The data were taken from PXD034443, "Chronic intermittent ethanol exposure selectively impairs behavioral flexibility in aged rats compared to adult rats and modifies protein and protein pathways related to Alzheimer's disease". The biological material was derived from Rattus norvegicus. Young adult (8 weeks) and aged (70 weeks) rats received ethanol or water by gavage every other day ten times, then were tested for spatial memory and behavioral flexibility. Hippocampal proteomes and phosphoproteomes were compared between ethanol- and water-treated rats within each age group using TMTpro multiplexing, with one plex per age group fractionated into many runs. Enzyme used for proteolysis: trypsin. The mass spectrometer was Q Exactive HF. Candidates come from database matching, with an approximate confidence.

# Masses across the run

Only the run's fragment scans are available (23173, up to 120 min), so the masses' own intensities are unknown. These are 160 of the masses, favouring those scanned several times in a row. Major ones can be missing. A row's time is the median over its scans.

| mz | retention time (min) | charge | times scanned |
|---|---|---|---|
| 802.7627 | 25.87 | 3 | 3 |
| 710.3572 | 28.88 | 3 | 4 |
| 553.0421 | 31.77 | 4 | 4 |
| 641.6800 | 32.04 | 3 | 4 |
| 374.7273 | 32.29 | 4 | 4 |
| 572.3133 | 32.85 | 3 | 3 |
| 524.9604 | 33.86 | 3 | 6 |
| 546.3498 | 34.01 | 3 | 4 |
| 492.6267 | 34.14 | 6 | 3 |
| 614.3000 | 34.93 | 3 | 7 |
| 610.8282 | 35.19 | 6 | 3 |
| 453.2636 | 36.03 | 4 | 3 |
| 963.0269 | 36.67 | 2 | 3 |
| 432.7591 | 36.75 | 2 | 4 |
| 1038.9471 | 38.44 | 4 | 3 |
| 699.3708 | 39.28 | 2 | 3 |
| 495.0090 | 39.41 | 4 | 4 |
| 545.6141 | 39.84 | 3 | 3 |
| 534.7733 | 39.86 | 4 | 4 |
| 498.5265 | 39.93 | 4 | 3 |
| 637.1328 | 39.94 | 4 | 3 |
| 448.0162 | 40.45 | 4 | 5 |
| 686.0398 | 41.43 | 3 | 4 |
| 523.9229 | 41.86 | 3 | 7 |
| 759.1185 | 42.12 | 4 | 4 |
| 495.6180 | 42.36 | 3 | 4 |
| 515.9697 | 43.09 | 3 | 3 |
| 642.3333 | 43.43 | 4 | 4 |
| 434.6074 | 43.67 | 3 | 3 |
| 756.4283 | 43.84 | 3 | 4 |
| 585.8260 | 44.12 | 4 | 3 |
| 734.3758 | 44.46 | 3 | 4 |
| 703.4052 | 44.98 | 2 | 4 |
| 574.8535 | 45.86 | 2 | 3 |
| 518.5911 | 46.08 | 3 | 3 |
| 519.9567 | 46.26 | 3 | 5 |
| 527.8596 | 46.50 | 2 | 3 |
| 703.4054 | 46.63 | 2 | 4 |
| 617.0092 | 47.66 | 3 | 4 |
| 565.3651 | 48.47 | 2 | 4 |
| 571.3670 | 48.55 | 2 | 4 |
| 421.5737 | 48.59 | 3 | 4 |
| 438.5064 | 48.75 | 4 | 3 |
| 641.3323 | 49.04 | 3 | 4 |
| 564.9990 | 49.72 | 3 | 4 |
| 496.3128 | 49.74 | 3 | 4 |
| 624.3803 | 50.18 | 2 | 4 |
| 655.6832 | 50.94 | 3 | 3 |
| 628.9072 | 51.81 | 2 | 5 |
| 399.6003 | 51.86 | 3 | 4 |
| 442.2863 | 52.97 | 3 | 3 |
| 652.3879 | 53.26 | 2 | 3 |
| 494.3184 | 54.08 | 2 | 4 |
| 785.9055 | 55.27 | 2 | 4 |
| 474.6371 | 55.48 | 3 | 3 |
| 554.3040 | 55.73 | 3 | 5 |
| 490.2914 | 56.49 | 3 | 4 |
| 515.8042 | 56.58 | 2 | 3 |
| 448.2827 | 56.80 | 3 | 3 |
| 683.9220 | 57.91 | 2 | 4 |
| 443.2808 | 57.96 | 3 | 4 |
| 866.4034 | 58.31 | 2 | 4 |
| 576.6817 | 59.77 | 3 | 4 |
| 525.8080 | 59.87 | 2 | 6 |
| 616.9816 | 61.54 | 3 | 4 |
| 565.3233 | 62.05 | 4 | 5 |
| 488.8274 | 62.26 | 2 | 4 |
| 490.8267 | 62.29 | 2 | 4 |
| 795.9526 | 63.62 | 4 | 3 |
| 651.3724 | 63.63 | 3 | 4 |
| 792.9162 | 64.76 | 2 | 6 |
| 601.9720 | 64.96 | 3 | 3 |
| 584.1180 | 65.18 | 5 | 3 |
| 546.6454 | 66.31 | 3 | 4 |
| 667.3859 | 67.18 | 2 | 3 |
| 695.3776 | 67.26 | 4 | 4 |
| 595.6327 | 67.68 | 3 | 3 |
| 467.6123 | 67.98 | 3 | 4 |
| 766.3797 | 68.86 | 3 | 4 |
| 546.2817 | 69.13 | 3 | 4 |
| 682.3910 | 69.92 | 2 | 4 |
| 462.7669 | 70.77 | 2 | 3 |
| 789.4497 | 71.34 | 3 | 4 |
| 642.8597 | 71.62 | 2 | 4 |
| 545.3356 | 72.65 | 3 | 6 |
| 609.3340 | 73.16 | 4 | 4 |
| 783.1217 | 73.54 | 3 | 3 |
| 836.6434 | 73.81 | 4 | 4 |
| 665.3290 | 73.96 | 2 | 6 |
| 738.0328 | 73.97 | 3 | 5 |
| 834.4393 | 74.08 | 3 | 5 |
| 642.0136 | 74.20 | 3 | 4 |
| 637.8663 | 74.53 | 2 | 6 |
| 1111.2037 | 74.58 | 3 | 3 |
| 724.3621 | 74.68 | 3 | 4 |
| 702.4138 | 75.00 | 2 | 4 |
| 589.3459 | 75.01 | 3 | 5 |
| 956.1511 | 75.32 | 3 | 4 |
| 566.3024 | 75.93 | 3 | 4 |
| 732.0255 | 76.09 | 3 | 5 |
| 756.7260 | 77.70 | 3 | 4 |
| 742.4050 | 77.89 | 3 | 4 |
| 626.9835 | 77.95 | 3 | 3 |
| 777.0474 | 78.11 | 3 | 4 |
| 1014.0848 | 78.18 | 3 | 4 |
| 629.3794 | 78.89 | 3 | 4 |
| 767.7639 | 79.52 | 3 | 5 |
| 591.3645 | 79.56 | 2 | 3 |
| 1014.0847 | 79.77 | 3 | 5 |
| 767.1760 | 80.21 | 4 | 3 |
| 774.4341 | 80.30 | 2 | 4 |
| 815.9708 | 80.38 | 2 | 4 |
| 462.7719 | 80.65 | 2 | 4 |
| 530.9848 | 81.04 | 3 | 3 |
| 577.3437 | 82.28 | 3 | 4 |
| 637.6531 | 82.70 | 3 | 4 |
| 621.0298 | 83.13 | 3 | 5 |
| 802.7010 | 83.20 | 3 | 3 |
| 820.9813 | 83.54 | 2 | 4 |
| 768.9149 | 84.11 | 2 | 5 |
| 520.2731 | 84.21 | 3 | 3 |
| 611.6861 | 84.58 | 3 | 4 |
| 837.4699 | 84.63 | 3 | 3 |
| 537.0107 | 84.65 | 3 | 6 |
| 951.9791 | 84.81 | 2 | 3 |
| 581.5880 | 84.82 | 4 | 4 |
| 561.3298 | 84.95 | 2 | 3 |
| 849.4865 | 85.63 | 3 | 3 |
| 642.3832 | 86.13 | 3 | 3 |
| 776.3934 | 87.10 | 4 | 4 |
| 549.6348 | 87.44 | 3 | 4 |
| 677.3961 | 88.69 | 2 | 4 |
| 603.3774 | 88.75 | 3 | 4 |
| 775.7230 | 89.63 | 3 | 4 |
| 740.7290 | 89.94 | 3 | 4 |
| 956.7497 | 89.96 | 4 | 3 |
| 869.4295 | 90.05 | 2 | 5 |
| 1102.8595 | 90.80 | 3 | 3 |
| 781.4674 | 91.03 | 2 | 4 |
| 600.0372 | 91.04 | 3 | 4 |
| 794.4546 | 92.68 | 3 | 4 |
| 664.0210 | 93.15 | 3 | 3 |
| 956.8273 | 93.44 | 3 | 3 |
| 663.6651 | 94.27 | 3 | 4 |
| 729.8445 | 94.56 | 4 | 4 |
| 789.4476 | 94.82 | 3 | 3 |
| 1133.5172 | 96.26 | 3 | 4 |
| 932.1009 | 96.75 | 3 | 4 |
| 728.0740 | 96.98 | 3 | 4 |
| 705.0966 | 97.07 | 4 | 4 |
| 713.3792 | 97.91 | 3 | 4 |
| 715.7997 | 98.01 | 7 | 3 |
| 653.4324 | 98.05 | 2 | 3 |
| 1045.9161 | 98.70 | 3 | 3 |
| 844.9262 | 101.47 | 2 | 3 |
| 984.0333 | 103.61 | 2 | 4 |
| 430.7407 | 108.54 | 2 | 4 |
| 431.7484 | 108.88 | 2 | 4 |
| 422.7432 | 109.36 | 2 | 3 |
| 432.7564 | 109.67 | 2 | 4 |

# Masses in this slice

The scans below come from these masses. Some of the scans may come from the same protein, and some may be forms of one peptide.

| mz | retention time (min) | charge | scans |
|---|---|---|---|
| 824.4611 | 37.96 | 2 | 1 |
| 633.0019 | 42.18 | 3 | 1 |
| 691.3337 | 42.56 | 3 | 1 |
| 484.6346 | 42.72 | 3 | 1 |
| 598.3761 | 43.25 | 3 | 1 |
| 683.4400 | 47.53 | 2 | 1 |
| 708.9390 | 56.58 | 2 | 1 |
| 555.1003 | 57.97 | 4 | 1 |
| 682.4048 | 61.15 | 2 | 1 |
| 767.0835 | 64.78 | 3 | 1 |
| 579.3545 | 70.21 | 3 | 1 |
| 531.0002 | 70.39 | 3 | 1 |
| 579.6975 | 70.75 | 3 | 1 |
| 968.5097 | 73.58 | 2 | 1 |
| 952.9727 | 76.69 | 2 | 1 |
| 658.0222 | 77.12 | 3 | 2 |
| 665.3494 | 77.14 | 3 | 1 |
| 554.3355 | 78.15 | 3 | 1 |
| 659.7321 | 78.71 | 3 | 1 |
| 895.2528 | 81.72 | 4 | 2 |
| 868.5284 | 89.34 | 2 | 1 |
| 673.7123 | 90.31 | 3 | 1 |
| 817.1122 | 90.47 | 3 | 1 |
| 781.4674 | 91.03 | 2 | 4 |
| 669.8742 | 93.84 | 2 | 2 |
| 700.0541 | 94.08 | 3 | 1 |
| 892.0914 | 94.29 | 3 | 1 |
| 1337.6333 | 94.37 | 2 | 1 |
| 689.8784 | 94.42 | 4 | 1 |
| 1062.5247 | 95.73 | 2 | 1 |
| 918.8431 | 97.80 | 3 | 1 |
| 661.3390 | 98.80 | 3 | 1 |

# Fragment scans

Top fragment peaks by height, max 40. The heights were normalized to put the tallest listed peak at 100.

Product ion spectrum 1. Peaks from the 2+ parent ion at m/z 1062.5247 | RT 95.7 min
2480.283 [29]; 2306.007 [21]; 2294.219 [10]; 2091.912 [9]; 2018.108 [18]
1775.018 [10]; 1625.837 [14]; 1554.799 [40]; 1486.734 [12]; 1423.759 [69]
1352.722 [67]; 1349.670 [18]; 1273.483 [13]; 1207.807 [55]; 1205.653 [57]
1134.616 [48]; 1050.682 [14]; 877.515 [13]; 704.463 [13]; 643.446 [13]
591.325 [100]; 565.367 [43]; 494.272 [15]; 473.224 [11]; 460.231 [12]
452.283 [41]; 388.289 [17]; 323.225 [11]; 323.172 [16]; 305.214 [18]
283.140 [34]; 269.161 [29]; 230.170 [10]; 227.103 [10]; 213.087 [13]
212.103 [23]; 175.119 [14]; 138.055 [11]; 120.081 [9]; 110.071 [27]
Possible sequences: {"SAEPNAMAFAAGETFLVLER": 0.90}
Protein: NCK interacting protein with SH3 domain (Nckipsd, D3ZWX4)
Explained peaks:
ion	m/z
y1	175.119
y7	877.515
y10	1134.616
y11	1205.653
y12	1352.722
y13	1423.759
y14	1554.799
y15	1625.837
PNA internal	283.140
imm F	120.081

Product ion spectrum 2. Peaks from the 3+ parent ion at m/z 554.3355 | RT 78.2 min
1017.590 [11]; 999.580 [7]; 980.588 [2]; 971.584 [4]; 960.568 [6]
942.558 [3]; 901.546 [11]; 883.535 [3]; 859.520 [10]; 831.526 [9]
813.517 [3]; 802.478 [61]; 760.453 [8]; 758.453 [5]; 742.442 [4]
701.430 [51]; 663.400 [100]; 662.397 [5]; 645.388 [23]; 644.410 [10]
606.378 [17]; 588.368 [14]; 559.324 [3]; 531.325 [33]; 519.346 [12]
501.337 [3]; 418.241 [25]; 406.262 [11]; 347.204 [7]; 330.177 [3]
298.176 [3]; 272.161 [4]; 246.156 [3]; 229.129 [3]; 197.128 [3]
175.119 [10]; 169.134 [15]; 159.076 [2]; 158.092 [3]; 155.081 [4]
Possible sequences: {"[+304.2071]-TLSGPVTGLLATAR": 0.99}
Protein: Caskin-1 (Caskin1, Q8VHK2)
Explained peaks:
ion	m/z
y1	175.119
y2	246.156
y3	347.204
y4	418.241
y5	531.325
y6	644.410
y7	701.430
y8	802.478
y9	901.546
b1	406.262
b2	519.346
b3	606.378
b4	663.400
b5	760.453
b6	859.520
b7	960.568
b8	1017.590
y1-NH3	158.092
y2-NH3	229.129
y3-NH3	330.177
y9-H2O	883.535
y10-H2O	980.588
b2-H2O	501.337
b3-H2O	588.368
b4-H2O	645.388
b5-H2O	742.442
b7-H2O	942.558
b8-H2O	999.580
a6	831.526
GP internal	155.081
TG internal	159.076
PV-CO internal	169.134
PV internal	197.128
TGL internal	272.161
PVT internal	298.176

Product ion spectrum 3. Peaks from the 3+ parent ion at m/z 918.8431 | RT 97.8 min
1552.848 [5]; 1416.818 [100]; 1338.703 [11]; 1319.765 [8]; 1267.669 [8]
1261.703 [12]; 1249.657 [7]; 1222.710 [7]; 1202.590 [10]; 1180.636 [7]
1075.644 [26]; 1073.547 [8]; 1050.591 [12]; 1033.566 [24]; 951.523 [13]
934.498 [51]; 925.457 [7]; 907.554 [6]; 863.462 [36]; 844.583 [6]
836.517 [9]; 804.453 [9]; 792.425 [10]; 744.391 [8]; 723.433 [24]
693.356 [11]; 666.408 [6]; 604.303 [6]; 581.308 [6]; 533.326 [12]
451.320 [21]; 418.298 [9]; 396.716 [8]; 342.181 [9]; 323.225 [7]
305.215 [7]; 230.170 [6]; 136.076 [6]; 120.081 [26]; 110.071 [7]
Possible sequences: {"[+304.2071]-IN[+0.9840]C[+57.0215]VAAVFSAPPFPAAIGSQK[+304.2071]": 0.99}
Protein: Pleckstrin and Sec7 domain containing 3 (Psd3, A0A8I5Y8H6)
Explained peaks:
ion	m/z
y1	451.320
y3	666.408
y4	723.433
y5	836.517
y6	907.554
y8	1075.644
y9	1222.710
y10	1319.765
y11	1416.818
b1	418.298
b2	533.326
b3	693.356
b4	792.425
b5	863.462
b6	934.498
b7	1033.566
b8	1180.636
b9	1267.669
b10	1338.703
b9-H2O	1249.657
PPF internal	342.181
PPFPAA internal	581.308
imm F	120.081
whole tag	305.215

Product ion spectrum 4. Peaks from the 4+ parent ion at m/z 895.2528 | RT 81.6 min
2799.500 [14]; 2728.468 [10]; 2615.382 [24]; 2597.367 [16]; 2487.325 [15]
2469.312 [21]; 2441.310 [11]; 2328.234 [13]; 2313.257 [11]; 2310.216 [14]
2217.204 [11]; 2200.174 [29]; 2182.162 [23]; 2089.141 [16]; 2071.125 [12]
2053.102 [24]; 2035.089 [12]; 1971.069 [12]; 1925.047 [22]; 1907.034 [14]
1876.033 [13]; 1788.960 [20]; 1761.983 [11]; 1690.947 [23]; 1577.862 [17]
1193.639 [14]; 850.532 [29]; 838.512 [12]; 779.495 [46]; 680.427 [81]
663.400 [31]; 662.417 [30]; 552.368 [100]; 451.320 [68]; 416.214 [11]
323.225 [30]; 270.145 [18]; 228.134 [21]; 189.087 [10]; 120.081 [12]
Possible sequences: {"[+304.2071]-TSVQFQSFLPTVVHPGDLQTQLAVQTK[+304.2071]": 0.90}
Protein: AP-2 complex subunit alpha (Ap2a1, D3ZUY8)
Explained peaks:
ion	m/z
y1	451.320
y2	552.368
y3	680.427
y4	779.495
y5	850.532
b14	1876.033
b19^2	1193.639
b20	2487.325
b21	2615.382
b22	2728.468
b23	2799.500
y3-H2O	662.417
y3-NH3	663.400
y26-H2O^2	1577.862
b20-H2O	2469.312
b21-H2O	2597.367
VQ internal	228.134
imm F	120.081

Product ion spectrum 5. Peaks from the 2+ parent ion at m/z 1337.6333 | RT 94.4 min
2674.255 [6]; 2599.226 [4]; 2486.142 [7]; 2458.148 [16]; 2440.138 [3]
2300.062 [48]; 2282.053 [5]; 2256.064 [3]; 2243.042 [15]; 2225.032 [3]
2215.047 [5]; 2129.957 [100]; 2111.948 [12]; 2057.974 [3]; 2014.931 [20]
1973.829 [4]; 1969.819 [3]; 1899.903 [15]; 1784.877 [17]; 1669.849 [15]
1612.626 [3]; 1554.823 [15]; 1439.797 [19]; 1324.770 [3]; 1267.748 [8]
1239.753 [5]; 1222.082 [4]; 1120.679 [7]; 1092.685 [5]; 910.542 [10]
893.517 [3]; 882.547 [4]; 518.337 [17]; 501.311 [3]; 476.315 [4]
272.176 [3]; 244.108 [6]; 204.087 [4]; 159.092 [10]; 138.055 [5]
Possible sequences: {"[+304.2071]-GRPPPTPLFGDDDDDDDIGWLG": 0.99}
Protein: peptidylprolyl isomerase (Fkbp15, A0A8I6A7U0)
Explained peaks:
ion	m/z
b2	518.337
b6	910.542
b8	1120.679
b9	1267.748
b10	1324.770
b11	1439.797
b12	1554.823
b13	1669.849
b14	1784.877
b15	1899.903
b16	2014.931
b17	2129.957
b18	2243.042
b19	2300.062
b20	2486.142
b21	2599.226
b2-NH3	501.311
b6-NH3	893.517
b17-H2O	2111.948
b18-H2O	2225.032
b19-H2O	2282.053
a6	882.547
a8	1092.685
a9	1239.753
a18	2215.047
a20	2458.148
prec	2674.255
GW internal	244.108
imm W	159.092

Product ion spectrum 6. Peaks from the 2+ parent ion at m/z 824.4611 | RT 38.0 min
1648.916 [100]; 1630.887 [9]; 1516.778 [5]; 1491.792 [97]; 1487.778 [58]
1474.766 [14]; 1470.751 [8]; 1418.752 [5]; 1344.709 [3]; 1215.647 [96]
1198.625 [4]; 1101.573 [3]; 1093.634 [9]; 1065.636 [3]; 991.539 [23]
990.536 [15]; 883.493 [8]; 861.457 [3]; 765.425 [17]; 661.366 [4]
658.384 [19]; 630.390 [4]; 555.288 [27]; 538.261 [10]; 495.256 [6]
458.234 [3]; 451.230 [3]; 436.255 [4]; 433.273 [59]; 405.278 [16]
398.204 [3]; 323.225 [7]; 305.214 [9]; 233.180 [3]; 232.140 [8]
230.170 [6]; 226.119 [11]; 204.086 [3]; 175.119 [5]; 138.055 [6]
Possible sequences: {"[+304.2071]-QPQPQPLPPEGR": 0.99}
Protein: Methionine--tRNA ligase, cytoplasmic (Mars1, D3Z941)
Explained peaks:
ion	m/z
y1	175.119
y2	232.140
y4	458.234
y5	555.288
y7	765.425
y9	990.536
y11	1215.647
b1	433.273
b3	658.384
b5	883.493
b7	1093.634
y5-NH3	538.261
y10-NH3	1101.573
y11-NH3	1198.625
a1	405.278
a3	630.390
a7	1065.636
PQ internal	226.119
PQPL internal	436.255
PQPQ internal	451.230
PQPQPL internal	661.366
whole tag	305.214

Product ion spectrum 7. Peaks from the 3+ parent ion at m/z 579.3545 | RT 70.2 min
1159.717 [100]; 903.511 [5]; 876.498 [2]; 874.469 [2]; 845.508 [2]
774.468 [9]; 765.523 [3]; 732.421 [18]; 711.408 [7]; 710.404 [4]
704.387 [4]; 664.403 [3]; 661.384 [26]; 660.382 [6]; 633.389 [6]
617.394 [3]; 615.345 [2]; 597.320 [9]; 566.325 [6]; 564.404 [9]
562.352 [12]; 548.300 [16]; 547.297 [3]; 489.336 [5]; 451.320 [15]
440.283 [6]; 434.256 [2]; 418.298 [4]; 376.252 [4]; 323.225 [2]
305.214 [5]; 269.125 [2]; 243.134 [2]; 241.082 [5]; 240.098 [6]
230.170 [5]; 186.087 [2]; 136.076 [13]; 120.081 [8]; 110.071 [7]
Possible sequences: {"[+304.2071]-YEIYVSILK[+304.2071]": 0.95}
Protein: Pleckstrin and Sec7 domain containing 3 (Psd3, A0A8I5Y8H6)
Explained peaks:
ion	m/z
y1	451.320
y2	564.404
b2	597.320
b3	710.404
a1	440.283
imm Y	136.076
whole tag	305.214

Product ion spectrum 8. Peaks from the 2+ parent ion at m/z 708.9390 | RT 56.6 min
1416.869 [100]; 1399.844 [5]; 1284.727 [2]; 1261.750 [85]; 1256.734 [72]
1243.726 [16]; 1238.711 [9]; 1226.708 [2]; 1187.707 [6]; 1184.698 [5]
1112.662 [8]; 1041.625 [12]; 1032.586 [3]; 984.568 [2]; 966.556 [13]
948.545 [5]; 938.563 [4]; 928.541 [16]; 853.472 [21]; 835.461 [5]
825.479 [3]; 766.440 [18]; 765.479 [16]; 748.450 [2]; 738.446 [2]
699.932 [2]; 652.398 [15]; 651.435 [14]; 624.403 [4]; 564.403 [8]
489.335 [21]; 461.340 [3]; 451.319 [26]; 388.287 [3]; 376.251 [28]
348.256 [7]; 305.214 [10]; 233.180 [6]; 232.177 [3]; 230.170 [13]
Possible sequences: {"[+304.2071]-ALYNSIK[+304.2071]": 0.99}
Protein: Pleckstrin and Sec7 domain containing 3 (Psd3, A0A8I5Y8H6)
Explained peaks:
ion	m/z
y1	451.319
y2	564.403
y3	651.435
y4	765.479
y5	928.541
y6	1041.625
b1	376.251
b2	489.335
b3	652.398
b4	766.440
b5	853.472
b6	966.556
y4-NH3	748.450
b5-H2O	835.461
b6-H2O	948.545
a1	348.256
a2	461.340
a3	624.403
a4	738.446
a5	825.479
a6	938.563
prec-H2O^2	699.932
prec	1416.869
whole tag	305.214

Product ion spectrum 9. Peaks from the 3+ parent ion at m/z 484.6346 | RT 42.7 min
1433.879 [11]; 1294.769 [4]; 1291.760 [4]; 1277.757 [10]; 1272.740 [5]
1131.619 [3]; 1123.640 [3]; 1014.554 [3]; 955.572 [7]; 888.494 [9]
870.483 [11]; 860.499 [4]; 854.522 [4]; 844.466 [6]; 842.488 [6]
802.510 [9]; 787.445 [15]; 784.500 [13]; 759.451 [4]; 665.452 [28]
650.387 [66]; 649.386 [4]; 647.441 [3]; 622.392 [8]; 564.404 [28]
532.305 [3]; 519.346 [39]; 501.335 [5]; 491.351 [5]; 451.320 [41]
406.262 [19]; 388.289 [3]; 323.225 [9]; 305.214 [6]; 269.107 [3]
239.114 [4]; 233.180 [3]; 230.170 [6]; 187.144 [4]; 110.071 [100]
Possible sequences: {"[+304.2071]-TIMHTIK[+304.2071]": 0.99}
Protein: peptidylprolyl isomerase (Fkbp15, A0A8I6A7U0)
Explained peaks:
ion	m/z
y1	451.320
y2	564.404
y3	665.452
y4	802.510
b1	406.262
b2	519.346
b3	650.387
b4	787.445
b5	888.494
y3-H2O	647.441
y4-H2O	784.500
b2-H2O	501.335
b5-H2O	870.483
a2	491.351
a3	622.392
a4	759.451
a5	860.499
HT internal	239.114
MH internal	269.107
imm H	110.071
whole tag	305.214

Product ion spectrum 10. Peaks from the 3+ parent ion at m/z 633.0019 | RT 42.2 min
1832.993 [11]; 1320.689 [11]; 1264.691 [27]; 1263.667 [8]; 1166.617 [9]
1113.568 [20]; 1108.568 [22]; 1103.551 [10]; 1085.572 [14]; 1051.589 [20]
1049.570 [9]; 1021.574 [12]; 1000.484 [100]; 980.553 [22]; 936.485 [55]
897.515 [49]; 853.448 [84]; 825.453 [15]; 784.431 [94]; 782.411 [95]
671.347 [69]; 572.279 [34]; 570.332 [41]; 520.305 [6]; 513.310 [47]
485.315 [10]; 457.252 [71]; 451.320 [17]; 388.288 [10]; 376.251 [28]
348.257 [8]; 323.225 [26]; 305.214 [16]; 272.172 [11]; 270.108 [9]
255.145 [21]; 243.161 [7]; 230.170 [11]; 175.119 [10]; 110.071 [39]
Possible sequences: {"[+304.2071]-AHGPDAM[+15.9949]ILVDGQPR": 0.99}
Protein: NT-3 growth factor receptor (Ntrk3, Q03351)
Explained peaks:
ion	m/z
y1	175.119
y2	272.172
y4	457.252
y5	572.279
y6	671.347
y7	784.431
y8	897.515
b1	376.251
b2	513.310
b3	570.332
b5	782.411
b6	853.448
b7	1000.484
b8	1113.568
y2-NH3	255.145
y9-CH4SO	980.553
y10-CH4SO	1051.589
y11-CH4SO	1166.617
y12-CH4SO	1263.667
y13-CH4SO	1320.689
b7-CH4SO	936.485
b8-CH4SO	1049.570
a1	348.257
a2	485.315
a6	825.453
a8	1085.572
GPD internal	270.108
imm H	110.071
whole tag	305.214

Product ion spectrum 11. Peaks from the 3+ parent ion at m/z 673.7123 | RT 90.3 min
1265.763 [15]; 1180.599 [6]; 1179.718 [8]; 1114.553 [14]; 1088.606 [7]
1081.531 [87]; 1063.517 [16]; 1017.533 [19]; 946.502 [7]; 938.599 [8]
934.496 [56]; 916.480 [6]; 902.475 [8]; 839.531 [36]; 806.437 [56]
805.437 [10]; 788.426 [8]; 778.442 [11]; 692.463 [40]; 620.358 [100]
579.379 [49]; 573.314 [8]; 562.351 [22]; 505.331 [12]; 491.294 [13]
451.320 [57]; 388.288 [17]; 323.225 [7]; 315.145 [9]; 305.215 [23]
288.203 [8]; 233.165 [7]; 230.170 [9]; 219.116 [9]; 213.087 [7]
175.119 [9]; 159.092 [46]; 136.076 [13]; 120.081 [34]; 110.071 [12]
Possible sequences: {"[+304.2071]-SLDWQM[+15.9949]VFLQK[+304.2071]": 0.99}
Protein: Beta-adrenergic receptor kinase 1 (Grk2, P26817)
Explained peaks:
ion	m/z
y1	451.320
y2	579.379
y3	692.463
y4	839.531
y5	938.599
b2	505.331
b3	620.358
b4	806.437
b5	934.496
b6	1081.531
b7	1180.599
y2-NH3	562.351
y10-H2O^2	805.437
b4-H2O	788.426
b5-H2O	916.480
b6-CH4SO	1017.533
b6-H2O	1063.517
a4	778.442
WQ internal	315.145
imm F	120.081
imm W	159.092
whole tag	305.215

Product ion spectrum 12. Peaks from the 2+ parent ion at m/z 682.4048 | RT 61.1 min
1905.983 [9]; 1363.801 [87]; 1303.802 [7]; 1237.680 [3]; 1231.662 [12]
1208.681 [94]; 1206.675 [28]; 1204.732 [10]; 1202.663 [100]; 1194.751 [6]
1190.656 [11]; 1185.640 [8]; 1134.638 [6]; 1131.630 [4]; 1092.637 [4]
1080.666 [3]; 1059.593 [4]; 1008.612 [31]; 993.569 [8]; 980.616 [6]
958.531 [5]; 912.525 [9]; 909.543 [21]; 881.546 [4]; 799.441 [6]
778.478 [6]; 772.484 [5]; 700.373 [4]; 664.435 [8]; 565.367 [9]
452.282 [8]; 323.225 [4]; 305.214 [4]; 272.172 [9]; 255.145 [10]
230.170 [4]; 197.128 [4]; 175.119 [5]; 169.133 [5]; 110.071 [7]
Possible sequences: {"[+304.2071]-FIVNTNVPR": 0.90}
Protein: Macrophage migration inhibitory factor (Mif, P30904)
Explained peaks:
ion	m/z
y1	175.119
y2	272.172
y6	700.373
y7	799.441
y8	912.525
b1	452.282
b2	565.367
b3	664.435
b4	778.478
b6	993.569
b7	1092.637
y2-NH3	255.145
prec	1363.801
whole tag	305.214

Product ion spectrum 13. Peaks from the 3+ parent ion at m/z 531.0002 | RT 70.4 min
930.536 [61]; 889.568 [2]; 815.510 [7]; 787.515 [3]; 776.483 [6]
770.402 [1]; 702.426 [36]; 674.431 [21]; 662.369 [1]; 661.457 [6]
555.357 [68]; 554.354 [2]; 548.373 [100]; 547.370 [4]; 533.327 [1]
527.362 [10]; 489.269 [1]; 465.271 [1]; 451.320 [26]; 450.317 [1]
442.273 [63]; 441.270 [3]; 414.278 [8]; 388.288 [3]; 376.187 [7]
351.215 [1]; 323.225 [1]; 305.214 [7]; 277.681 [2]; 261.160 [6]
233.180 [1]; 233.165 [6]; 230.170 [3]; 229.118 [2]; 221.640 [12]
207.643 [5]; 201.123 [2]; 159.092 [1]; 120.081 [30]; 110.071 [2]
Possible sequences: {"[+304.2071]-HLFLDLPK[+304.2071]": 0.99}
Protein: Methionine--tRNA ligase, cytoplasmic (Mars1, D3Z941)
Explained peaks:
ion	m/z
y1	451.320
y2	548.373
y3	661.457
y4	776.483
y5	889.568
b1	442.273
b1^2	221.640
b2	555.357
b3	702.426
b4	815.510
b5	930.536
a1	414.278
a2	527.362
a3	674.431
a4	787.515
LD-CO internal	201.123
LD internal	229.118
LF-CO internal	233.165
LF internal	261.160
FLD internal	376.187
LFLD internal	489.269
imm H	110.071
imm F	120.081
whole tag	305.214

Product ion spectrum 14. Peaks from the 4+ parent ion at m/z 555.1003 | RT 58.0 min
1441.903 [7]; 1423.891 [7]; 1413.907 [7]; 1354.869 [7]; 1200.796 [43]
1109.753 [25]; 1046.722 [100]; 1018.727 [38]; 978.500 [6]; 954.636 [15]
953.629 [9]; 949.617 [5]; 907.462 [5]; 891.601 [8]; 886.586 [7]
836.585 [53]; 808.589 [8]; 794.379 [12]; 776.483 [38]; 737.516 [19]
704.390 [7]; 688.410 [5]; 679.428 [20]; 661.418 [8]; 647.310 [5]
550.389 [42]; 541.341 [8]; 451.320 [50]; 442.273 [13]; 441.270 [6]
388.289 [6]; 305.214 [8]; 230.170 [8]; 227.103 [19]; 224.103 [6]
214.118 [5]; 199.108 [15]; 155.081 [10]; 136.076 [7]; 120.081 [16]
Possible sequences: {"[+304.2071]-K[+304.2071]VPLPGPGSPEVK[+304.2071]": 0.99}
Protein: Caskin-1 (Caskin1, Q8VHK2)
Explained peaks:
ion	m/z
y1	451.320
y2	550.389
y3	679.428
y4	776.483
b1	737.516
b2	836.585
b4	1046.722
b6	1200.796
b8	1354.869
b9	1441.903
y3-H2O	661.418
b9-H2O	1423.891
a2	808.589
a4	1018.727
a9	1413.907
PG internal	155.081
PE-CO internal	199.108
PE internal	227.103
whole tag	305.214
Likely co-fragmented peptide: [+304.2071]-HVFAIFNTEQR (3+), giving b2 541.341, y5 647.310, b3 688.410, y6 794.379, y7 907.462, y8 978.500

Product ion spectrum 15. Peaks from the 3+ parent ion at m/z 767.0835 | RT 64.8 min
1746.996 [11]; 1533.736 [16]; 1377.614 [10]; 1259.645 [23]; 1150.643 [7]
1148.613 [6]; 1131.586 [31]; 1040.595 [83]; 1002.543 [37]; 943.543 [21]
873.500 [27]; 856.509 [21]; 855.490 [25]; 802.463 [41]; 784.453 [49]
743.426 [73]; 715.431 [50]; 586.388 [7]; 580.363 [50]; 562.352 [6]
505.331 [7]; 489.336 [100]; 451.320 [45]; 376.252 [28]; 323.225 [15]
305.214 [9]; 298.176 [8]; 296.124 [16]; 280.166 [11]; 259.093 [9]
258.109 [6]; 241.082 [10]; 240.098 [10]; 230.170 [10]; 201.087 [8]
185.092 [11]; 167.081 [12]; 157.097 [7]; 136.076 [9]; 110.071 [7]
Possible sequences: {"[+304.2071]-ALPESAEEQPSLYEK[+304.2071]": 0.99}
Protein: Novel acetylcholine receptor chaperone (Tmem35a, Q6JAM9)
Explained peaks:
ion	m/z
y1	451.320
y2	580.363
y3	743.426
y4	856.509
y5	943.543
y6	1040.595
b1	376.252
b2	489.336
b3	586.388
b4	715.431
b5	802.463
b6	873.500
b7	1002.543
b8	1131.586
b9	1259.645
y2-H2O	562.352
y7-H2O	1150.643
b5-H2O	784.453
b6-H2O	855.490
PS-CO internal	157.097
PS-H2O internal	167.081
PS internal	185.092
AE internal	201.087
EQ-H2O internal	240.098
EE-H2O internal	241.082
EQ internal	258.109
EE internal	259.093
PSL-H2O internal	280.166
PSL internal	298.176
imm Y	136.076
whole tag	305.214

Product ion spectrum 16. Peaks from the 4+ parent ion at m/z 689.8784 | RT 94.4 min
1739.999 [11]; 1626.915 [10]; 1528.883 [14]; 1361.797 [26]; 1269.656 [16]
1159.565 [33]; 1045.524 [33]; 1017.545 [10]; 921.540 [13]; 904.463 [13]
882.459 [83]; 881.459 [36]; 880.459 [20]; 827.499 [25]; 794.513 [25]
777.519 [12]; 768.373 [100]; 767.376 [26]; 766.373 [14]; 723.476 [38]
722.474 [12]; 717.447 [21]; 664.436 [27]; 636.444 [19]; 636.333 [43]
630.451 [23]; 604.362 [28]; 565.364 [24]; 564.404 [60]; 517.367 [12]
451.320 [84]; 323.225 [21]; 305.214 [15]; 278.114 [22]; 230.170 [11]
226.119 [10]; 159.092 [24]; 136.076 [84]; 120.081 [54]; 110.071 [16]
Possible sequences: {"[+304.2071]-VLLFQTQSPEEMQGWINK[+304.2071]": 0.90}
Protein: Pleckstrin and Sec7 domain containing 3 (Psd3, A0A8I5Y8H6)
Explained peaks:
ion	m/z
y1	451.320
y2	565.364
y5	921.540
b2	517.367
b3	630.451
b4	777.519
imm F	120.081
imm W	159.092
whole tag	305.214

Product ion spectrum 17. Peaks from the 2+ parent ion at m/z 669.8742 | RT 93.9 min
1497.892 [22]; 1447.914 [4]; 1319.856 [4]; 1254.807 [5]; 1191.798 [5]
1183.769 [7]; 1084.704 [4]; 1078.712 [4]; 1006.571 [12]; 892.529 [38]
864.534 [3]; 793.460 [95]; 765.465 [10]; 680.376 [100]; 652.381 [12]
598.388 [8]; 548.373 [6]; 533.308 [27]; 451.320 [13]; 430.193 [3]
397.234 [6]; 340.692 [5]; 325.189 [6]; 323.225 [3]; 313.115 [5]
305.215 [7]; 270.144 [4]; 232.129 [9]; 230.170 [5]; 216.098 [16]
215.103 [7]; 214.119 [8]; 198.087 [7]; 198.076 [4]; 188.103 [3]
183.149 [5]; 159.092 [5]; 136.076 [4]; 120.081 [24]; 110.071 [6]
Possible sequences: {"[+304.2071]-PMFIVNTNV": 0.99}
Protein: Macrophage migration inhibitory factor (Mif, P30904)
Explained peaks:
ion	m/z
y2	232.129
b2	533.308
b3	680.376
b4	793.460
b5	892.529
b6	1006.571
y2-H2O	214.119
y2-NH3	215.103
y4-NH3	430.193
a3	652.381
a4	765.465
a5	864.534
NT-CO internal	188.103
NT-H2O internal	198.087
NT internal	216.098
imm F	120.081
whole tag	305.215

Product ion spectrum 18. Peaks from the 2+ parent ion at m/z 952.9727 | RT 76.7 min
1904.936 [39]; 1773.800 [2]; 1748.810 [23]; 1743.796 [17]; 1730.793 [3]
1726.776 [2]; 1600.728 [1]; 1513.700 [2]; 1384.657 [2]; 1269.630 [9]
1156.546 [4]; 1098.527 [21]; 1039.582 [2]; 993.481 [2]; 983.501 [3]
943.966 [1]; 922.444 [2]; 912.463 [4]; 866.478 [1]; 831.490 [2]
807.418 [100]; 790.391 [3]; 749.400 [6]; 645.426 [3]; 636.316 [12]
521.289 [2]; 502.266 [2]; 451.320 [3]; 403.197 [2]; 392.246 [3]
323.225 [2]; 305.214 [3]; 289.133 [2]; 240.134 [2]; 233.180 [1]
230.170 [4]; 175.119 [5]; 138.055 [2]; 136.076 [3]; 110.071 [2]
Possible sequences: {"[+304.2071]-SEDIYADPAAYVMR": 0.99}
Protein: Pleckstrin homology domain containing A6 (Plekha6, A0A8I6AI30)
Explained peaks:
ion	m/z
y1	175.119
y7	807.418
y8	922.444
y9	993.481
y10	1156.546
y11	1269.630
y12	1384.657
y13	1513.700
b1	392.246
b2	521.289
b3	636.316
b4	749.400
b5	912.463
b6	983.501
b7	1098.527
y2-NH3	289.133
y7-NH3	790.391
prec-H2O^2	943.966
prec	1904.936
PAA internal	240.134
PAAY internal	403.197
PAAYV internal	502.266
imm Y	136.076
whole tag	305.214

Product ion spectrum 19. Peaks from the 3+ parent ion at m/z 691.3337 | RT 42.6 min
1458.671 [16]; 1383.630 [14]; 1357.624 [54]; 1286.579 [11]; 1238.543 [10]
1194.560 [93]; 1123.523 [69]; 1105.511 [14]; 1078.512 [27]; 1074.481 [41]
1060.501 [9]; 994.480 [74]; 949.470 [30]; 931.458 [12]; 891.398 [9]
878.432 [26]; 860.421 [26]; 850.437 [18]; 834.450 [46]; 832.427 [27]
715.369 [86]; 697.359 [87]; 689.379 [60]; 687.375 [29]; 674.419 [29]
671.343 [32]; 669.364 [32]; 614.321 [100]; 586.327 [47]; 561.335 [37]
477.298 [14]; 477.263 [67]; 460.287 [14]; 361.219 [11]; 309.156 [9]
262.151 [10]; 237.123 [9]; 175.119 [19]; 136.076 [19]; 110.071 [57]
Possible sequences: {"[+304.2071]-GDHTYAEC[+57.0215]C[+57.0215]LTVVSR": 0.99}
Protein: Membrane-associated phosphatidylinositol transfer protein 1 (Pitpnm1, Q5U2N3)
Explained peaks:
ion	m/z
y1	175.119
y2	262.151
y3	361.219
y4	460.287
y5	561.335
y6	674.419
y7	834.450
y8	994.480
y9	1123.523
y10	1194.560
y11	1357.624
y12	1458.671
b2	477.263
b3	614.321
b4	715.369
b5	878.432
b6	949.470
b7	1078.512
b8	1238.543
y9-H2O	1105.511
b4-H2O	697.359
b5-H2O	860.421
b6-H2O	931.458
b7-H2O	1060.501
a3	586.327
a4	687.375
a5	850.437
imm H	110.071
imm Y	136.076

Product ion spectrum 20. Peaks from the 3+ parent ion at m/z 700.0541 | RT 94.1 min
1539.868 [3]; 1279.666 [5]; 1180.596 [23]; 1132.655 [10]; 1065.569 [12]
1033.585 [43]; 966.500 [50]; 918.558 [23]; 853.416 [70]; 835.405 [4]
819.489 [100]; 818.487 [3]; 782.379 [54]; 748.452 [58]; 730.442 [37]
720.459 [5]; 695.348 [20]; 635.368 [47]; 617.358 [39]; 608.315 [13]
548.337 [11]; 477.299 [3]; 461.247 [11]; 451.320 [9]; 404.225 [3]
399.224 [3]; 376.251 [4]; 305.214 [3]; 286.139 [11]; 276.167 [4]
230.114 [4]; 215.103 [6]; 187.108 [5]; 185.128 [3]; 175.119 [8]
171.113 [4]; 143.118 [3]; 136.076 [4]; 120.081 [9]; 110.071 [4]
Possible sequences: {"[+304.2071]-ATASLAVDVIASSFGQTR": 0.99}
Protein: Arginase-2, mitochondrial (Arg2, O08701)
Explained peaks:
ion	m/z
y1	175.119
y2	276.167
y3	404.225
y4	461.247
y5	608.315
y6	695.348
y7	782.379
y8	853.416
y9	966.500
y10	1065.569
y11	1180.596
y12	1279.666
b1	376.251
b2	477.299
b3	548.337
b4	635.368
b5	748.452
b6	819.489
b7	918.558
b8	1033.585
b9	1132.655
y8-H2O	835.405
b4-H2O	617.358
b5-H2O	730.442
a5	720.459
AV-CO internal	143.118
AV internal	171.113
LA internal	185.128
VD-CO internal	187.108
VD internal	215.103
QT internal	230.114
AVD internal	286.139
LAVD internal	399.224
imm F	120.081
whole tag	305.214

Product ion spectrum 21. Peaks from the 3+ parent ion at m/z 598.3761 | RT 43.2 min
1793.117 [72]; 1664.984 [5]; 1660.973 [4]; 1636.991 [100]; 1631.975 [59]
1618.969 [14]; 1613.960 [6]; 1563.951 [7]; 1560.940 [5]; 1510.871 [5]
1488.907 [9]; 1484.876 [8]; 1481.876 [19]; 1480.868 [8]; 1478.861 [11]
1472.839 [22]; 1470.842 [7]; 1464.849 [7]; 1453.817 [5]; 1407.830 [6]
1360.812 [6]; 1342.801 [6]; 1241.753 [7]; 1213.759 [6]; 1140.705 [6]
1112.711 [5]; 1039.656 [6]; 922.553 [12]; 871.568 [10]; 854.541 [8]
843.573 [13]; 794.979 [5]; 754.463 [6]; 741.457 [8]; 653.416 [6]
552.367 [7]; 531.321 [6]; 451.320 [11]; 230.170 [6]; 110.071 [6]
Possible sequences: {"[+304.2071]-SRPLLPATTTK[+304.2071]": 0.99}
Protein: Pleckstrin and Sec7 domain containing 3 (Psd3, A0A8I5Y8H6)
Explained peaks:
ion	m/z
y1	451.320
y2	552.367
y3	653.416
y4	754.463
y6	922.553
b5	871.568
b7	1039.656
b8	1140.705
b9	1241.753
b10	1342.801
b2-NH3	531.321
b4-NH3	741.457
b5-NH3	854.541
a5	843.573
a8	1112.711
a9	1213.759
prec	1793.117

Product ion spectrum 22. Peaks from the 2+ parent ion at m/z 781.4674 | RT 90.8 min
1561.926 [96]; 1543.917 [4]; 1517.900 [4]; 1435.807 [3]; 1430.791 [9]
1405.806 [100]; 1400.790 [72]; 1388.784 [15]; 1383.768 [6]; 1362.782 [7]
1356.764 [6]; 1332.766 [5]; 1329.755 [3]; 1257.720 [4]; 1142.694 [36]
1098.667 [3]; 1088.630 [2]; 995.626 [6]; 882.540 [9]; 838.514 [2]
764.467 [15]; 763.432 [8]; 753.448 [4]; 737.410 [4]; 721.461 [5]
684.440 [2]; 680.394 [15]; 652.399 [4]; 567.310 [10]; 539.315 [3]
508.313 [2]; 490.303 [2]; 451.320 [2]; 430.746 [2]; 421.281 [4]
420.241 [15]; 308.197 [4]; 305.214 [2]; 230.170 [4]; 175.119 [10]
Possible sequences: {"[+304.2071]-DFLTPPLLSVR": 0.99}
Protein: AP-2 complex subunit alpha (Ap2a1, D3ZUY8)
Explained peaks:
ion	m/z
y1	175.119
y6	684.440
y8	882.540
y9	995.626
y10	1142.694
b1	420.241
b2	567.310
b3	680.394
b7	1088.630
y7-NH3	764.467
b4-H2O	763.432
a2	539.315
a3	652.399
prec	1561.926
PPL internal	308.197
PPLL internal	421.281
PPLLS internal	508.313
whole tag	305.214

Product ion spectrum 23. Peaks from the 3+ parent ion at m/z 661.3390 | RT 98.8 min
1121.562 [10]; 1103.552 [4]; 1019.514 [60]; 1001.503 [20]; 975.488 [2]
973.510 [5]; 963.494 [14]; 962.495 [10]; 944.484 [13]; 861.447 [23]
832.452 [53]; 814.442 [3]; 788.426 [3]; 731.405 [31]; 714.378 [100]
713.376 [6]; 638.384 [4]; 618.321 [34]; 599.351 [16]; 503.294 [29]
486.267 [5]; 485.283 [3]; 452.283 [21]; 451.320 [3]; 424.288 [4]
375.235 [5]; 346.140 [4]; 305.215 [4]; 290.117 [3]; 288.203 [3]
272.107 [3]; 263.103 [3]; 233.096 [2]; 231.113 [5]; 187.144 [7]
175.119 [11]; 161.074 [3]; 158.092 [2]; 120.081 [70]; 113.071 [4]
Possible sequences: {"[+304.2071]-FFDFTGMTLDQSLR": 0.99}
Protein: Pleckstrin and Sec7 domain containing 3 (Psd3, A0A8I5Y8H6)
Explained peaks:
ion	m/z
y1	175.119
y2	288.203
y3	375.235
y4	503.294
y5	618.321
y6	731.405
y7	832.452
y8	963.494
y10	1121.562
b1	452.283
b2	599.351
b3	714.378
b4	861.447
b5	962.495
b6	1019.514
y1-NH3	158.092
y4-H2O	485.283
y4-NH3	486.267
y7-H2O	814.442
y10-H2O	1103.552
b5-H2O	944.484
b6-H2O	1001.503
a1	424.288
MT internal	233.096
FD internal	263.103
TGM-H2O internal	272.107
TGM internal	290.117
imm F	120.081
whole tag	305.215

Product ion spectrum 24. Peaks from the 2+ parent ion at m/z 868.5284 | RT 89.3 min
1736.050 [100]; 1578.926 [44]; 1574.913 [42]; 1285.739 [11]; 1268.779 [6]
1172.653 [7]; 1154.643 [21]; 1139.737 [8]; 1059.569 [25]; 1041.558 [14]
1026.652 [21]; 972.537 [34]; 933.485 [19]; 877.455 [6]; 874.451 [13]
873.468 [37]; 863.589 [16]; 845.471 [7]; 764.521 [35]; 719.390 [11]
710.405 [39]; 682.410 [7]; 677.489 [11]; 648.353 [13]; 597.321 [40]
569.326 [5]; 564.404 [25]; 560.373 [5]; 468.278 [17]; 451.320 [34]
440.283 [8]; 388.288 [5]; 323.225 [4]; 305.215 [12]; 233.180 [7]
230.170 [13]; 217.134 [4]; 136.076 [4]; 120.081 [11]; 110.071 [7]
The same neutral mass as scan 7, in a different charge state, but 19 min later. Recurring here: scan 7's b2, b3, y1 and y2.
Possible sequences: {"[+304.2071]-YEIYVSILK[+304.2071]": 0.99}
Protein: Pleckstrin and Sec7 domain containing 3 (Psd3, A0A8I5Y8H6)
Explained peaks:
ion	m/z
y1	451.320
y2	564.404
y3	677.489
y4	764.521
y5	863.589
y6	1026.652
y7	1139.737
y8	1268.779
b1	468.278
b2	597.321
b3	710.405
b4	873.468
b5	972.537
b6	1059.569
b7	1172.653
b8	1285.739
b6-H2O	1041.558
b7-H2O	1154.643
a1	440.283
a2	569.326
a3	682.410
a4	845.471
prec	1736.050
imm Y	136.076
whole tag	305.215

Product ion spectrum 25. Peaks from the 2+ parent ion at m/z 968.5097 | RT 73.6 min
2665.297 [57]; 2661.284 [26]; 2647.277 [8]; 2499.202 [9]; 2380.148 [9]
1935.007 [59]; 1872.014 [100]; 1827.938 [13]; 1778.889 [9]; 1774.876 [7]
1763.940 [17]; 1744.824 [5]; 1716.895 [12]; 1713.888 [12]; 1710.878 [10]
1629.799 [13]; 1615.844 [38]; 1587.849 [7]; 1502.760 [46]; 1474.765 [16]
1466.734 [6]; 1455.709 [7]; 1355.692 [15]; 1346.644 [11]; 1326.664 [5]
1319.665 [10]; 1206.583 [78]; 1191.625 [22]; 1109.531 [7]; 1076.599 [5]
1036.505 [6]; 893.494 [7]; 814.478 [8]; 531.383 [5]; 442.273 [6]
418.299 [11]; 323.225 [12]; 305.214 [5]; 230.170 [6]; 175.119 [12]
Possible sequences: {"[+304.2071]-LQGM[+15.9949]EQDVLQAIDR": 0.60, "anything else": 0.40}
Protein: NCK interacting protein with SH3 domain (Nckipsd, D3ZWX4), if the peptide is right
Explained peaks:
ion	m/z
y1	175.119
y7	814.478
b1	418.299
y12-CH4SO	1326.664
whole tag	305.214

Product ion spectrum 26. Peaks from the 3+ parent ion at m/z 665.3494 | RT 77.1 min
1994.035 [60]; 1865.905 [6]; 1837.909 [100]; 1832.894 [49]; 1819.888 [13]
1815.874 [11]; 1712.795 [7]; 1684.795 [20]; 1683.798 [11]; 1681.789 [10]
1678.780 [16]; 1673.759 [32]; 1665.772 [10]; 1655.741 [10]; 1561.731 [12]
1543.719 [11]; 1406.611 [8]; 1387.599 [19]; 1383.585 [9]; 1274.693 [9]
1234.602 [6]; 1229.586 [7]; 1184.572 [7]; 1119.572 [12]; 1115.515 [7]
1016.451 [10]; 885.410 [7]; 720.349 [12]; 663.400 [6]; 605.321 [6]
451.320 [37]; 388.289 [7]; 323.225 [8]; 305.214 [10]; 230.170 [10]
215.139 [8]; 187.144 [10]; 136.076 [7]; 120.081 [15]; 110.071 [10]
Possible sequences: {"[+304.2071]-ANDDLLSEFPDK[+304.2071] with a sodium ion in place of a proton (+21.982 Da); the site is not settled": 0.40, "anything else": 0.60}
Protein: Disks large homolog 4 (Dlg4, P31016), if the peptide is right
Explained peaks:
ion	m/z
y1	451.320
y3	663.400
y8	1274.693
b3	605.321
b4	720.349
b8	1184.572
b11	1543.719
prec	1994.035
imm F	120.081
whole tag	305.214

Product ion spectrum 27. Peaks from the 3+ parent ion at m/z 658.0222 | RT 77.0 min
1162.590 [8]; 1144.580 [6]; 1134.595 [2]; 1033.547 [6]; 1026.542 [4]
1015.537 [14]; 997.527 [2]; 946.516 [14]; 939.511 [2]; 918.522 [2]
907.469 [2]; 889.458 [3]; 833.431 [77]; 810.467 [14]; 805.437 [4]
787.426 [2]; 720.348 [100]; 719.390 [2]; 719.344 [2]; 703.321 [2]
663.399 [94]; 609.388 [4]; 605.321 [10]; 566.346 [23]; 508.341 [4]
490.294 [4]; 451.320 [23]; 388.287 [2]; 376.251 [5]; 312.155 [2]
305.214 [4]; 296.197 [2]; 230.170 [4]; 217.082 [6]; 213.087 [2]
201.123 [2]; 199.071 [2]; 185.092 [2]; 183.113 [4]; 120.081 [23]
Possible sequences: {"[+304.2071]-ANDDLLSEFPDK[+304.2071]": 0.99}
Protein: Disks large homolog 4 (Dlg4, P31016)
Explained peaks:
ion	m/z
y1	451.320
y2	566.346
y3	663.399
y4	810.467
y5	939.511
y6	1026.542
b1	376.251
b2	490.294
b3	605.321
b4	720.348
b5	833.431
b6	946.516
b7	1033.547
b8	1162.590
b4-NH3	703.321
b7-H2O	1015.537
b8-H2O	1144.580
a5	805.437
a6	918.522
a8	1134.595
LS-H2O internal	183.113
PD-CO internal	185.092
SE-H2O internal	199.071
LS internal	201.123
PD internal	213.087
SE internal	217.082
imm F	120.081
whole tag	305.214

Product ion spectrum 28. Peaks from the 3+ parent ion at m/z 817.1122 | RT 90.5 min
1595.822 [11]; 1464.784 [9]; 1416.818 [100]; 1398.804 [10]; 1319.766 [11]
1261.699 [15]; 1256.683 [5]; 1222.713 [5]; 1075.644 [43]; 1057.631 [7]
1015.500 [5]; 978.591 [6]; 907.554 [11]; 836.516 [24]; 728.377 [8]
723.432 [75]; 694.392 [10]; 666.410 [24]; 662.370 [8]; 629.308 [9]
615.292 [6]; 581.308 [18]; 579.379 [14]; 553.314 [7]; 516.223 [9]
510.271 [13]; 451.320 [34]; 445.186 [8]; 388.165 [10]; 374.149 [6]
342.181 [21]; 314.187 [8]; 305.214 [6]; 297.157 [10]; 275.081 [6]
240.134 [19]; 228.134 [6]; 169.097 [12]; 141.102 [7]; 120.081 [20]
Relative to scan 3, the neutral mass is about 305.19 Da lighter. Shared peaks include scan 3's y3, y4, y5, y6, y8, y9, y10 and y11. Moved by the same mass: that scan's b2 to 228.134, b3 to 388.165, b6 to 629.308, b7 to 728.377.
Possible sequences: {"INC[+57.0215]VAAVFSAPPFPAAIGSQK[+304.2071]": 0.99}
Protein: Pleckstrin and Sec7 domain containing 3 (Psd3, A0A8I5Y8H6)
Explained peaks:
ion	m/z
y1	451.320
y2	579.379
y3	666.410
y4	723.432
y5	836.516
y6	907.554
y7	978.591
y8	1075.644
y9	1222.713
y10	1319.766
y11	1416.818
b2	228.134
b3	388.165
b6	629.308
b7	728.377
y8-H2O	1057.631
y11-H2O	1398.804
b10-H2O	1015.500
AP-CO internal	141.102
AP internal	169.097
PAA internal	240.134
NC[+57.0215] internal	275.081
PPF internal	342.181
NC[+57.0215]V internal	374.149
NC[+57.0215]VA internal	445.186
PPFPA internal	510.271
PPFPAA internal	581.308
imm F	120.081
whole tag	305.214

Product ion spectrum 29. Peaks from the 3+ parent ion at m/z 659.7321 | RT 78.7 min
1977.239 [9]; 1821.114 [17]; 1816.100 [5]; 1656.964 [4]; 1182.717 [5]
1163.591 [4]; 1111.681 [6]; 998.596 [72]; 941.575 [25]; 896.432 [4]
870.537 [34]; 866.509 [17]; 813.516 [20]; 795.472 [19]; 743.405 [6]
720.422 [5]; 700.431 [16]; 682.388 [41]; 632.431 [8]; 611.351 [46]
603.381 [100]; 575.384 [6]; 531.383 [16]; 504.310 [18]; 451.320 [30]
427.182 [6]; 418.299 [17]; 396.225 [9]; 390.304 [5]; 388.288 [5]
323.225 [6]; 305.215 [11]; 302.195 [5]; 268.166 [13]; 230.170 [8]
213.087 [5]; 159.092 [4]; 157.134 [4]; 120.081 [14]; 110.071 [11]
Possible sequences: {"[+304.2071]-AQVPLGAGIALAC[+57.0215]K[+304.2071]": 0.99}
Protein: Pyruvate dehydrogenase E1 component subunit alpha, somatic form, mitochondrial (Pdha1, P26284)
Explained peaks:
ion	m/z
y1	451.320
y2	611.351
y3	682.388
y4	795.472
y5	866.509
b2	504.310
b3	603.381
b4	700.431
b5	813.516
b6	870.537
b7	941.575
b8	998.596
b9	1111.681
b10	1182.717
a3	575.384
PLG internal	268.166
PLGAG internal	396.225
whole tag	305.215

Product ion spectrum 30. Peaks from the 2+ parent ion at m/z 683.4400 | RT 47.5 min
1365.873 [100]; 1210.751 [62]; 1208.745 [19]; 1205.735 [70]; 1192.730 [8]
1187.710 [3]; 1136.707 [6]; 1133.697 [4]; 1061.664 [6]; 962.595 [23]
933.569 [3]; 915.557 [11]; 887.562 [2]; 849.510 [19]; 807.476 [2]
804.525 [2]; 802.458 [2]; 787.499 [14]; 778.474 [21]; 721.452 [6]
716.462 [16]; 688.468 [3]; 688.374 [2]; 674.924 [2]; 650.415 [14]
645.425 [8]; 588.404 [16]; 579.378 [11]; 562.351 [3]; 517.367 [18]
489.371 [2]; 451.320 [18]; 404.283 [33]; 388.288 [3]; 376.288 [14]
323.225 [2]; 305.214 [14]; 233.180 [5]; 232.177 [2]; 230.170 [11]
Possible sequences: {"[+304.2071]-VLAGAAQK[+304.2071]": 0.99}
Protein: Pyruvate dehydrogenase E1 component subunit alpha, somatic form, mitochondrial (Pdha1, P26284)
Explained peaks:
ion	m/z
y1	451.320
y2	579.378
y3	650.415
y4	721.452
y5	778.474
y6	849.510
y7	962.595
b1	404.283
b2	517.367
b3	588.404
b4	645.425
b5	716.462
b6	787.499
b7	915.557
y2-NH3	562.351
a1	376.288
a2	489.371
a5	688.468
a7	887.562
prec-NH3^2	674.924
prec	1365.873
whole tag	305.214

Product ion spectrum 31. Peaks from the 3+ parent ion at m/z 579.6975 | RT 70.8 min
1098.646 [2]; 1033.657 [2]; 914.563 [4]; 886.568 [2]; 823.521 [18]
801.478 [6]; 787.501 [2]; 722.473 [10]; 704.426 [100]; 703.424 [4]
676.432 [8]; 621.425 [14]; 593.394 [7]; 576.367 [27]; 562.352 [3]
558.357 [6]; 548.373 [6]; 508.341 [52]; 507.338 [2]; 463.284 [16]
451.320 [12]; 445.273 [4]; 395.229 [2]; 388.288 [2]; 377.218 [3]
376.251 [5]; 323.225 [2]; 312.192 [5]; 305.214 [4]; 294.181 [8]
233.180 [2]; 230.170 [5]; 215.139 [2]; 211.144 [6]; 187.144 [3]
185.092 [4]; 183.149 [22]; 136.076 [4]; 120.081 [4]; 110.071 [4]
Possible sequences: {"[+304.2071]-ASLQPITTLGK[+304.2071]": 0.99}
Protein: Inactive tyrosine-protein kinase 7 (Ptk7, A0A8I6ALM9)
Explained peaks:
ion	m/z
y1	451.320
y2	508.341
y3	621.425
y4	722.473
y5	823.521
y7	1033.657
b1	376.251
b2	463.284
b3	576.367
b4	704.426
b5	801.478
b6	914.563
b2-H2O	445.273
b3-H2O	558.357
b8-H2O	1098.646
a3	548.373
a4	676.432
a6	886.568
PI-CO internal	183.149
IT-CO internal	187.144
PI internal	211.144
IT internal	215.139
PIT-H2O internal	294.181
PIT internal	312.192
whole tag	305.214

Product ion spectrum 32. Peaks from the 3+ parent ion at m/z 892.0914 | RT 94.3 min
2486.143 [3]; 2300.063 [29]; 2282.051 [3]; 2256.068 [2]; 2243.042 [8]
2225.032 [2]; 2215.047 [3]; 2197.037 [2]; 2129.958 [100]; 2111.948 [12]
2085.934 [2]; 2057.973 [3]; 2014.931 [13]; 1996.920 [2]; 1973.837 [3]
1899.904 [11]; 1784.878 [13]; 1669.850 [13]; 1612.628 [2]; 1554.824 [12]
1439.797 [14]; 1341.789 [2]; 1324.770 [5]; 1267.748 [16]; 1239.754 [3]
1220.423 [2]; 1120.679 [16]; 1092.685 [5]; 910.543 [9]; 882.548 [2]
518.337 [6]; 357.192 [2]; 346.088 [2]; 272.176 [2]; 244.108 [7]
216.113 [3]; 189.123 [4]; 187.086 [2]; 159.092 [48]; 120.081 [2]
The same neutral mass as scan 5, in a different charge state and at about the same time. The peaks in common include scan 5's b13, b14, b15, b16, b17, b18, b19 and b20.
Possible sequences: {"[+304.2071]-GRPPPTPLFGDDDDDDDIGWLG": 0.99}
Protein: peptidylprolyl isomerase (Fkbp15, A0A8I6A7U0)
Explained peaks:
ion	m/z
y2	189.123
b2	518.337
b6	910.543
b8	1120.679
b9	1267.748
b10	1324.770
b11	1439.797
b12	1554.824
b13	1669.850
b14	1784.878
b15	1899.904
b16	2014.931
b17	2129.958
b18	2243.042
b19	2300.063
b20	2486.143
y3-H2O	357.192
b16-H2O	1996.920
b17-H2O	2111.948
b18-H2O	2225.032
b19-H2O	2282.051
a6	882.548
a8	1092.685
a9	1239.754
a18	2215.047
GW-CO internal	216.113
GW internal	244.108
DDD internal	346.088
imm F	120.081
imm W	159.092

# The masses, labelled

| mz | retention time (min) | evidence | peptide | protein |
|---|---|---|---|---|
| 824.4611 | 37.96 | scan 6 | [+304.2071]-QPQPQPLPPEGR | Mars1 |
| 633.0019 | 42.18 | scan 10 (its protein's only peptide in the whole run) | [+304.2071]-AHGPDAM[+15.9949]ILVDGQPR | Ntrk3 (rests on one peptide) |
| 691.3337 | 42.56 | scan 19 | [+304.2071]-GDHTYAEC[+57.0215]C[+57.0215]LTVVSR | Pitpnm1 |
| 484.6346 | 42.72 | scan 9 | [+304.2071]-TIMHTIK[+304.2071] | Fkbp15 |
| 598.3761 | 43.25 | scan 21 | [+304.2071]-SRPLLPATTTK[+304.2071] | Psd3 |
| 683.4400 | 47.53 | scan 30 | [+304.2071]-VLAGAAQK[+304.2071] | Pdha1 |
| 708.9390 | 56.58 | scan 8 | [+304.2071]-ALYNSIK[+304.2071] | Psd3 |
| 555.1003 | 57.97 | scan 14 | [+304.2071]-K[+304.2071]VPLPGPGSPEVK[+304.2071] | Caskin1 |
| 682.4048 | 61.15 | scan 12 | [+304.2071]-FIVNTNVPR | Mif |
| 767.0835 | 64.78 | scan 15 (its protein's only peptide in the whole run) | [+304.2071]-ALPESAEEQPSLYEK[+304.2071] | Tmem35a (rests on one peptide) |
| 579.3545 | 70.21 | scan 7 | [+304.2071]-YEIYVSILK[+304.2071] | Psd3 |
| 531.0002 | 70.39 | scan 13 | [+304.2071]-HLFLDLPK[+304.2071] | Mars1 |
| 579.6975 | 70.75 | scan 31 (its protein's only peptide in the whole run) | [+304.2071]-ASLQPITTLGK[+304.2071] | Ptk7 (rests on one peptide) |
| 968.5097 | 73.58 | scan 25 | [+304.2071]-LQGM[+15.9949]EQDVLQAIDR (uncertain) | Nckipsd, if the peptide is right |
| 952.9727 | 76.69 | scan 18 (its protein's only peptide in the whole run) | [+304.2071]-SEDIYADPAAYVMR | Plekha6 (rests on one peptide) |
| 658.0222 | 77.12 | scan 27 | [+304.2071]-ANDDLLSEFPDK[+304.2071] | Dlg4 |
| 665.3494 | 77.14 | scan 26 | [+304.2071]-ANDDLLSEFPDK[+304.2071] plus a sodium ion in place of a proton (+21.982 Da), site not determined (only a guess) | Dlg4, if the peptide is right |
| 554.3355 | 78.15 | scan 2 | [+304.2071]-TLSGPVTGLLATAR | Caskin1 |
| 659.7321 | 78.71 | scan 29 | [+304.2071]-AQVPLGAGIALAC[+57.0215]K[+304.2071] | Pdha1 |
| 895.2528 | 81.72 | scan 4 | [+304.2071]-TSVQFQSFLPTVVHPGDLQTQLAVQTK[+304.2071] | Ap2a1 |
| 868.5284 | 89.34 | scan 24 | [+304.2071]-YEIYVSILK[+304.2071] | Psd3 |
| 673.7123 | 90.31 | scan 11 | [+304.2071]-SLDWQM[+15.9949]VFLQK[+304.2071] | Grk2 |
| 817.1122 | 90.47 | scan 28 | INC[+57.0215]VAAVFSAPPFPAAIGSQK[+304.2071] | Psd3 |
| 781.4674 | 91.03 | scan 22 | [+304.2071]-DFLTPPLLSVR | Ap2a1 |
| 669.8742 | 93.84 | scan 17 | [+304.2071]-PMFIVNTNV | Mif |
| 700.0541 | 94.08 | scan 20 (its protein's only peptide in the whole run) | [+304.2071]-ATASLAVDVIASSFGQTR | Arg2 (rests on one peptide) |
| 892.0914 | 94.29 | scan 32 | [+304.2071]-GRPPPTPLFGDDDDDDDIGWLG | Fkbp15 |
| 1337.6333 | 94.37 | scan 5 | [+304.2071]-GRPPPTPLFGDDDDDDDIGWLG | Fkbp15 |
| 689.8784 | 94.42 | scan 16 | [+304.2071]-VLLFQTQSPEEMQGWINK[+304.2071] | Psd3 |
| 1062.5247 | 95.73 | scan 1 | SAEPNAMAFAAGETFLVLER | Nckipsd |
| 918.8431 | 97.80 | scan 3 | [+304.2071]-IN[+0.9840]C[+57.0215]VAAVFSAPPFPAAIGSQK[+304.2071] | Psd3 |
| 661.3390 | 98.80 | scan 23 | [+304.2071]-FFDFTGMTLDQSLR | Psd3 |

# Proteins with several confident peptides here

- Scans 2 and 14: 2 peptides of Caskin-1 (Caskin1, Q8VHK2). These scans cover residues 1066-1079 and 1250-1262 of its 1430 residues.
- Scans 3, 7, 8, 16, 21, 23, 24 and 28: 6 peptides of Pleckstrin and Sec7 domain containing 3 (Psd3, A0A8I5Y8H6). These scans cover residues 873-886, 974-980, 1123-1161, 1164-1174 and 1229-1237 of its 1296 residues.
- Scans 4 and 22: 2 peptides of AP-2 complex subunit alpha (Ap2a1, D3ZUY8). These scans cover residues 784-810 and 833-843 of its 977 residues.
- Scans 5, 9 and 32: 2 peptides of peptidylprolyl isomerase (Fkbp15, A0A8I6A7U0). These scans cover residues 914-920 and 1194-1215 of its 1215 residues.
- Scans 6 and 13: 2 peptides of Methionine--tRNA ligase, cytoplasmic (Mars1, D3Z941). These scans cover residues 205-216 and 451-458 of its 979 residues.
- Scans 12 and 17: 2 peptides of Macrophage migration inhibitory factor (Mif, P30904). These scans cover residues 2-12 of its 115 residues.
- Scans 29 and 30: 2 peptides of Pyruvate dehydrogenase E1 component subunit alpha, somatic form, mitochondrial (Pdha1, P26284). These scans cover residues 11-18 and 169-182 of its 390 residues.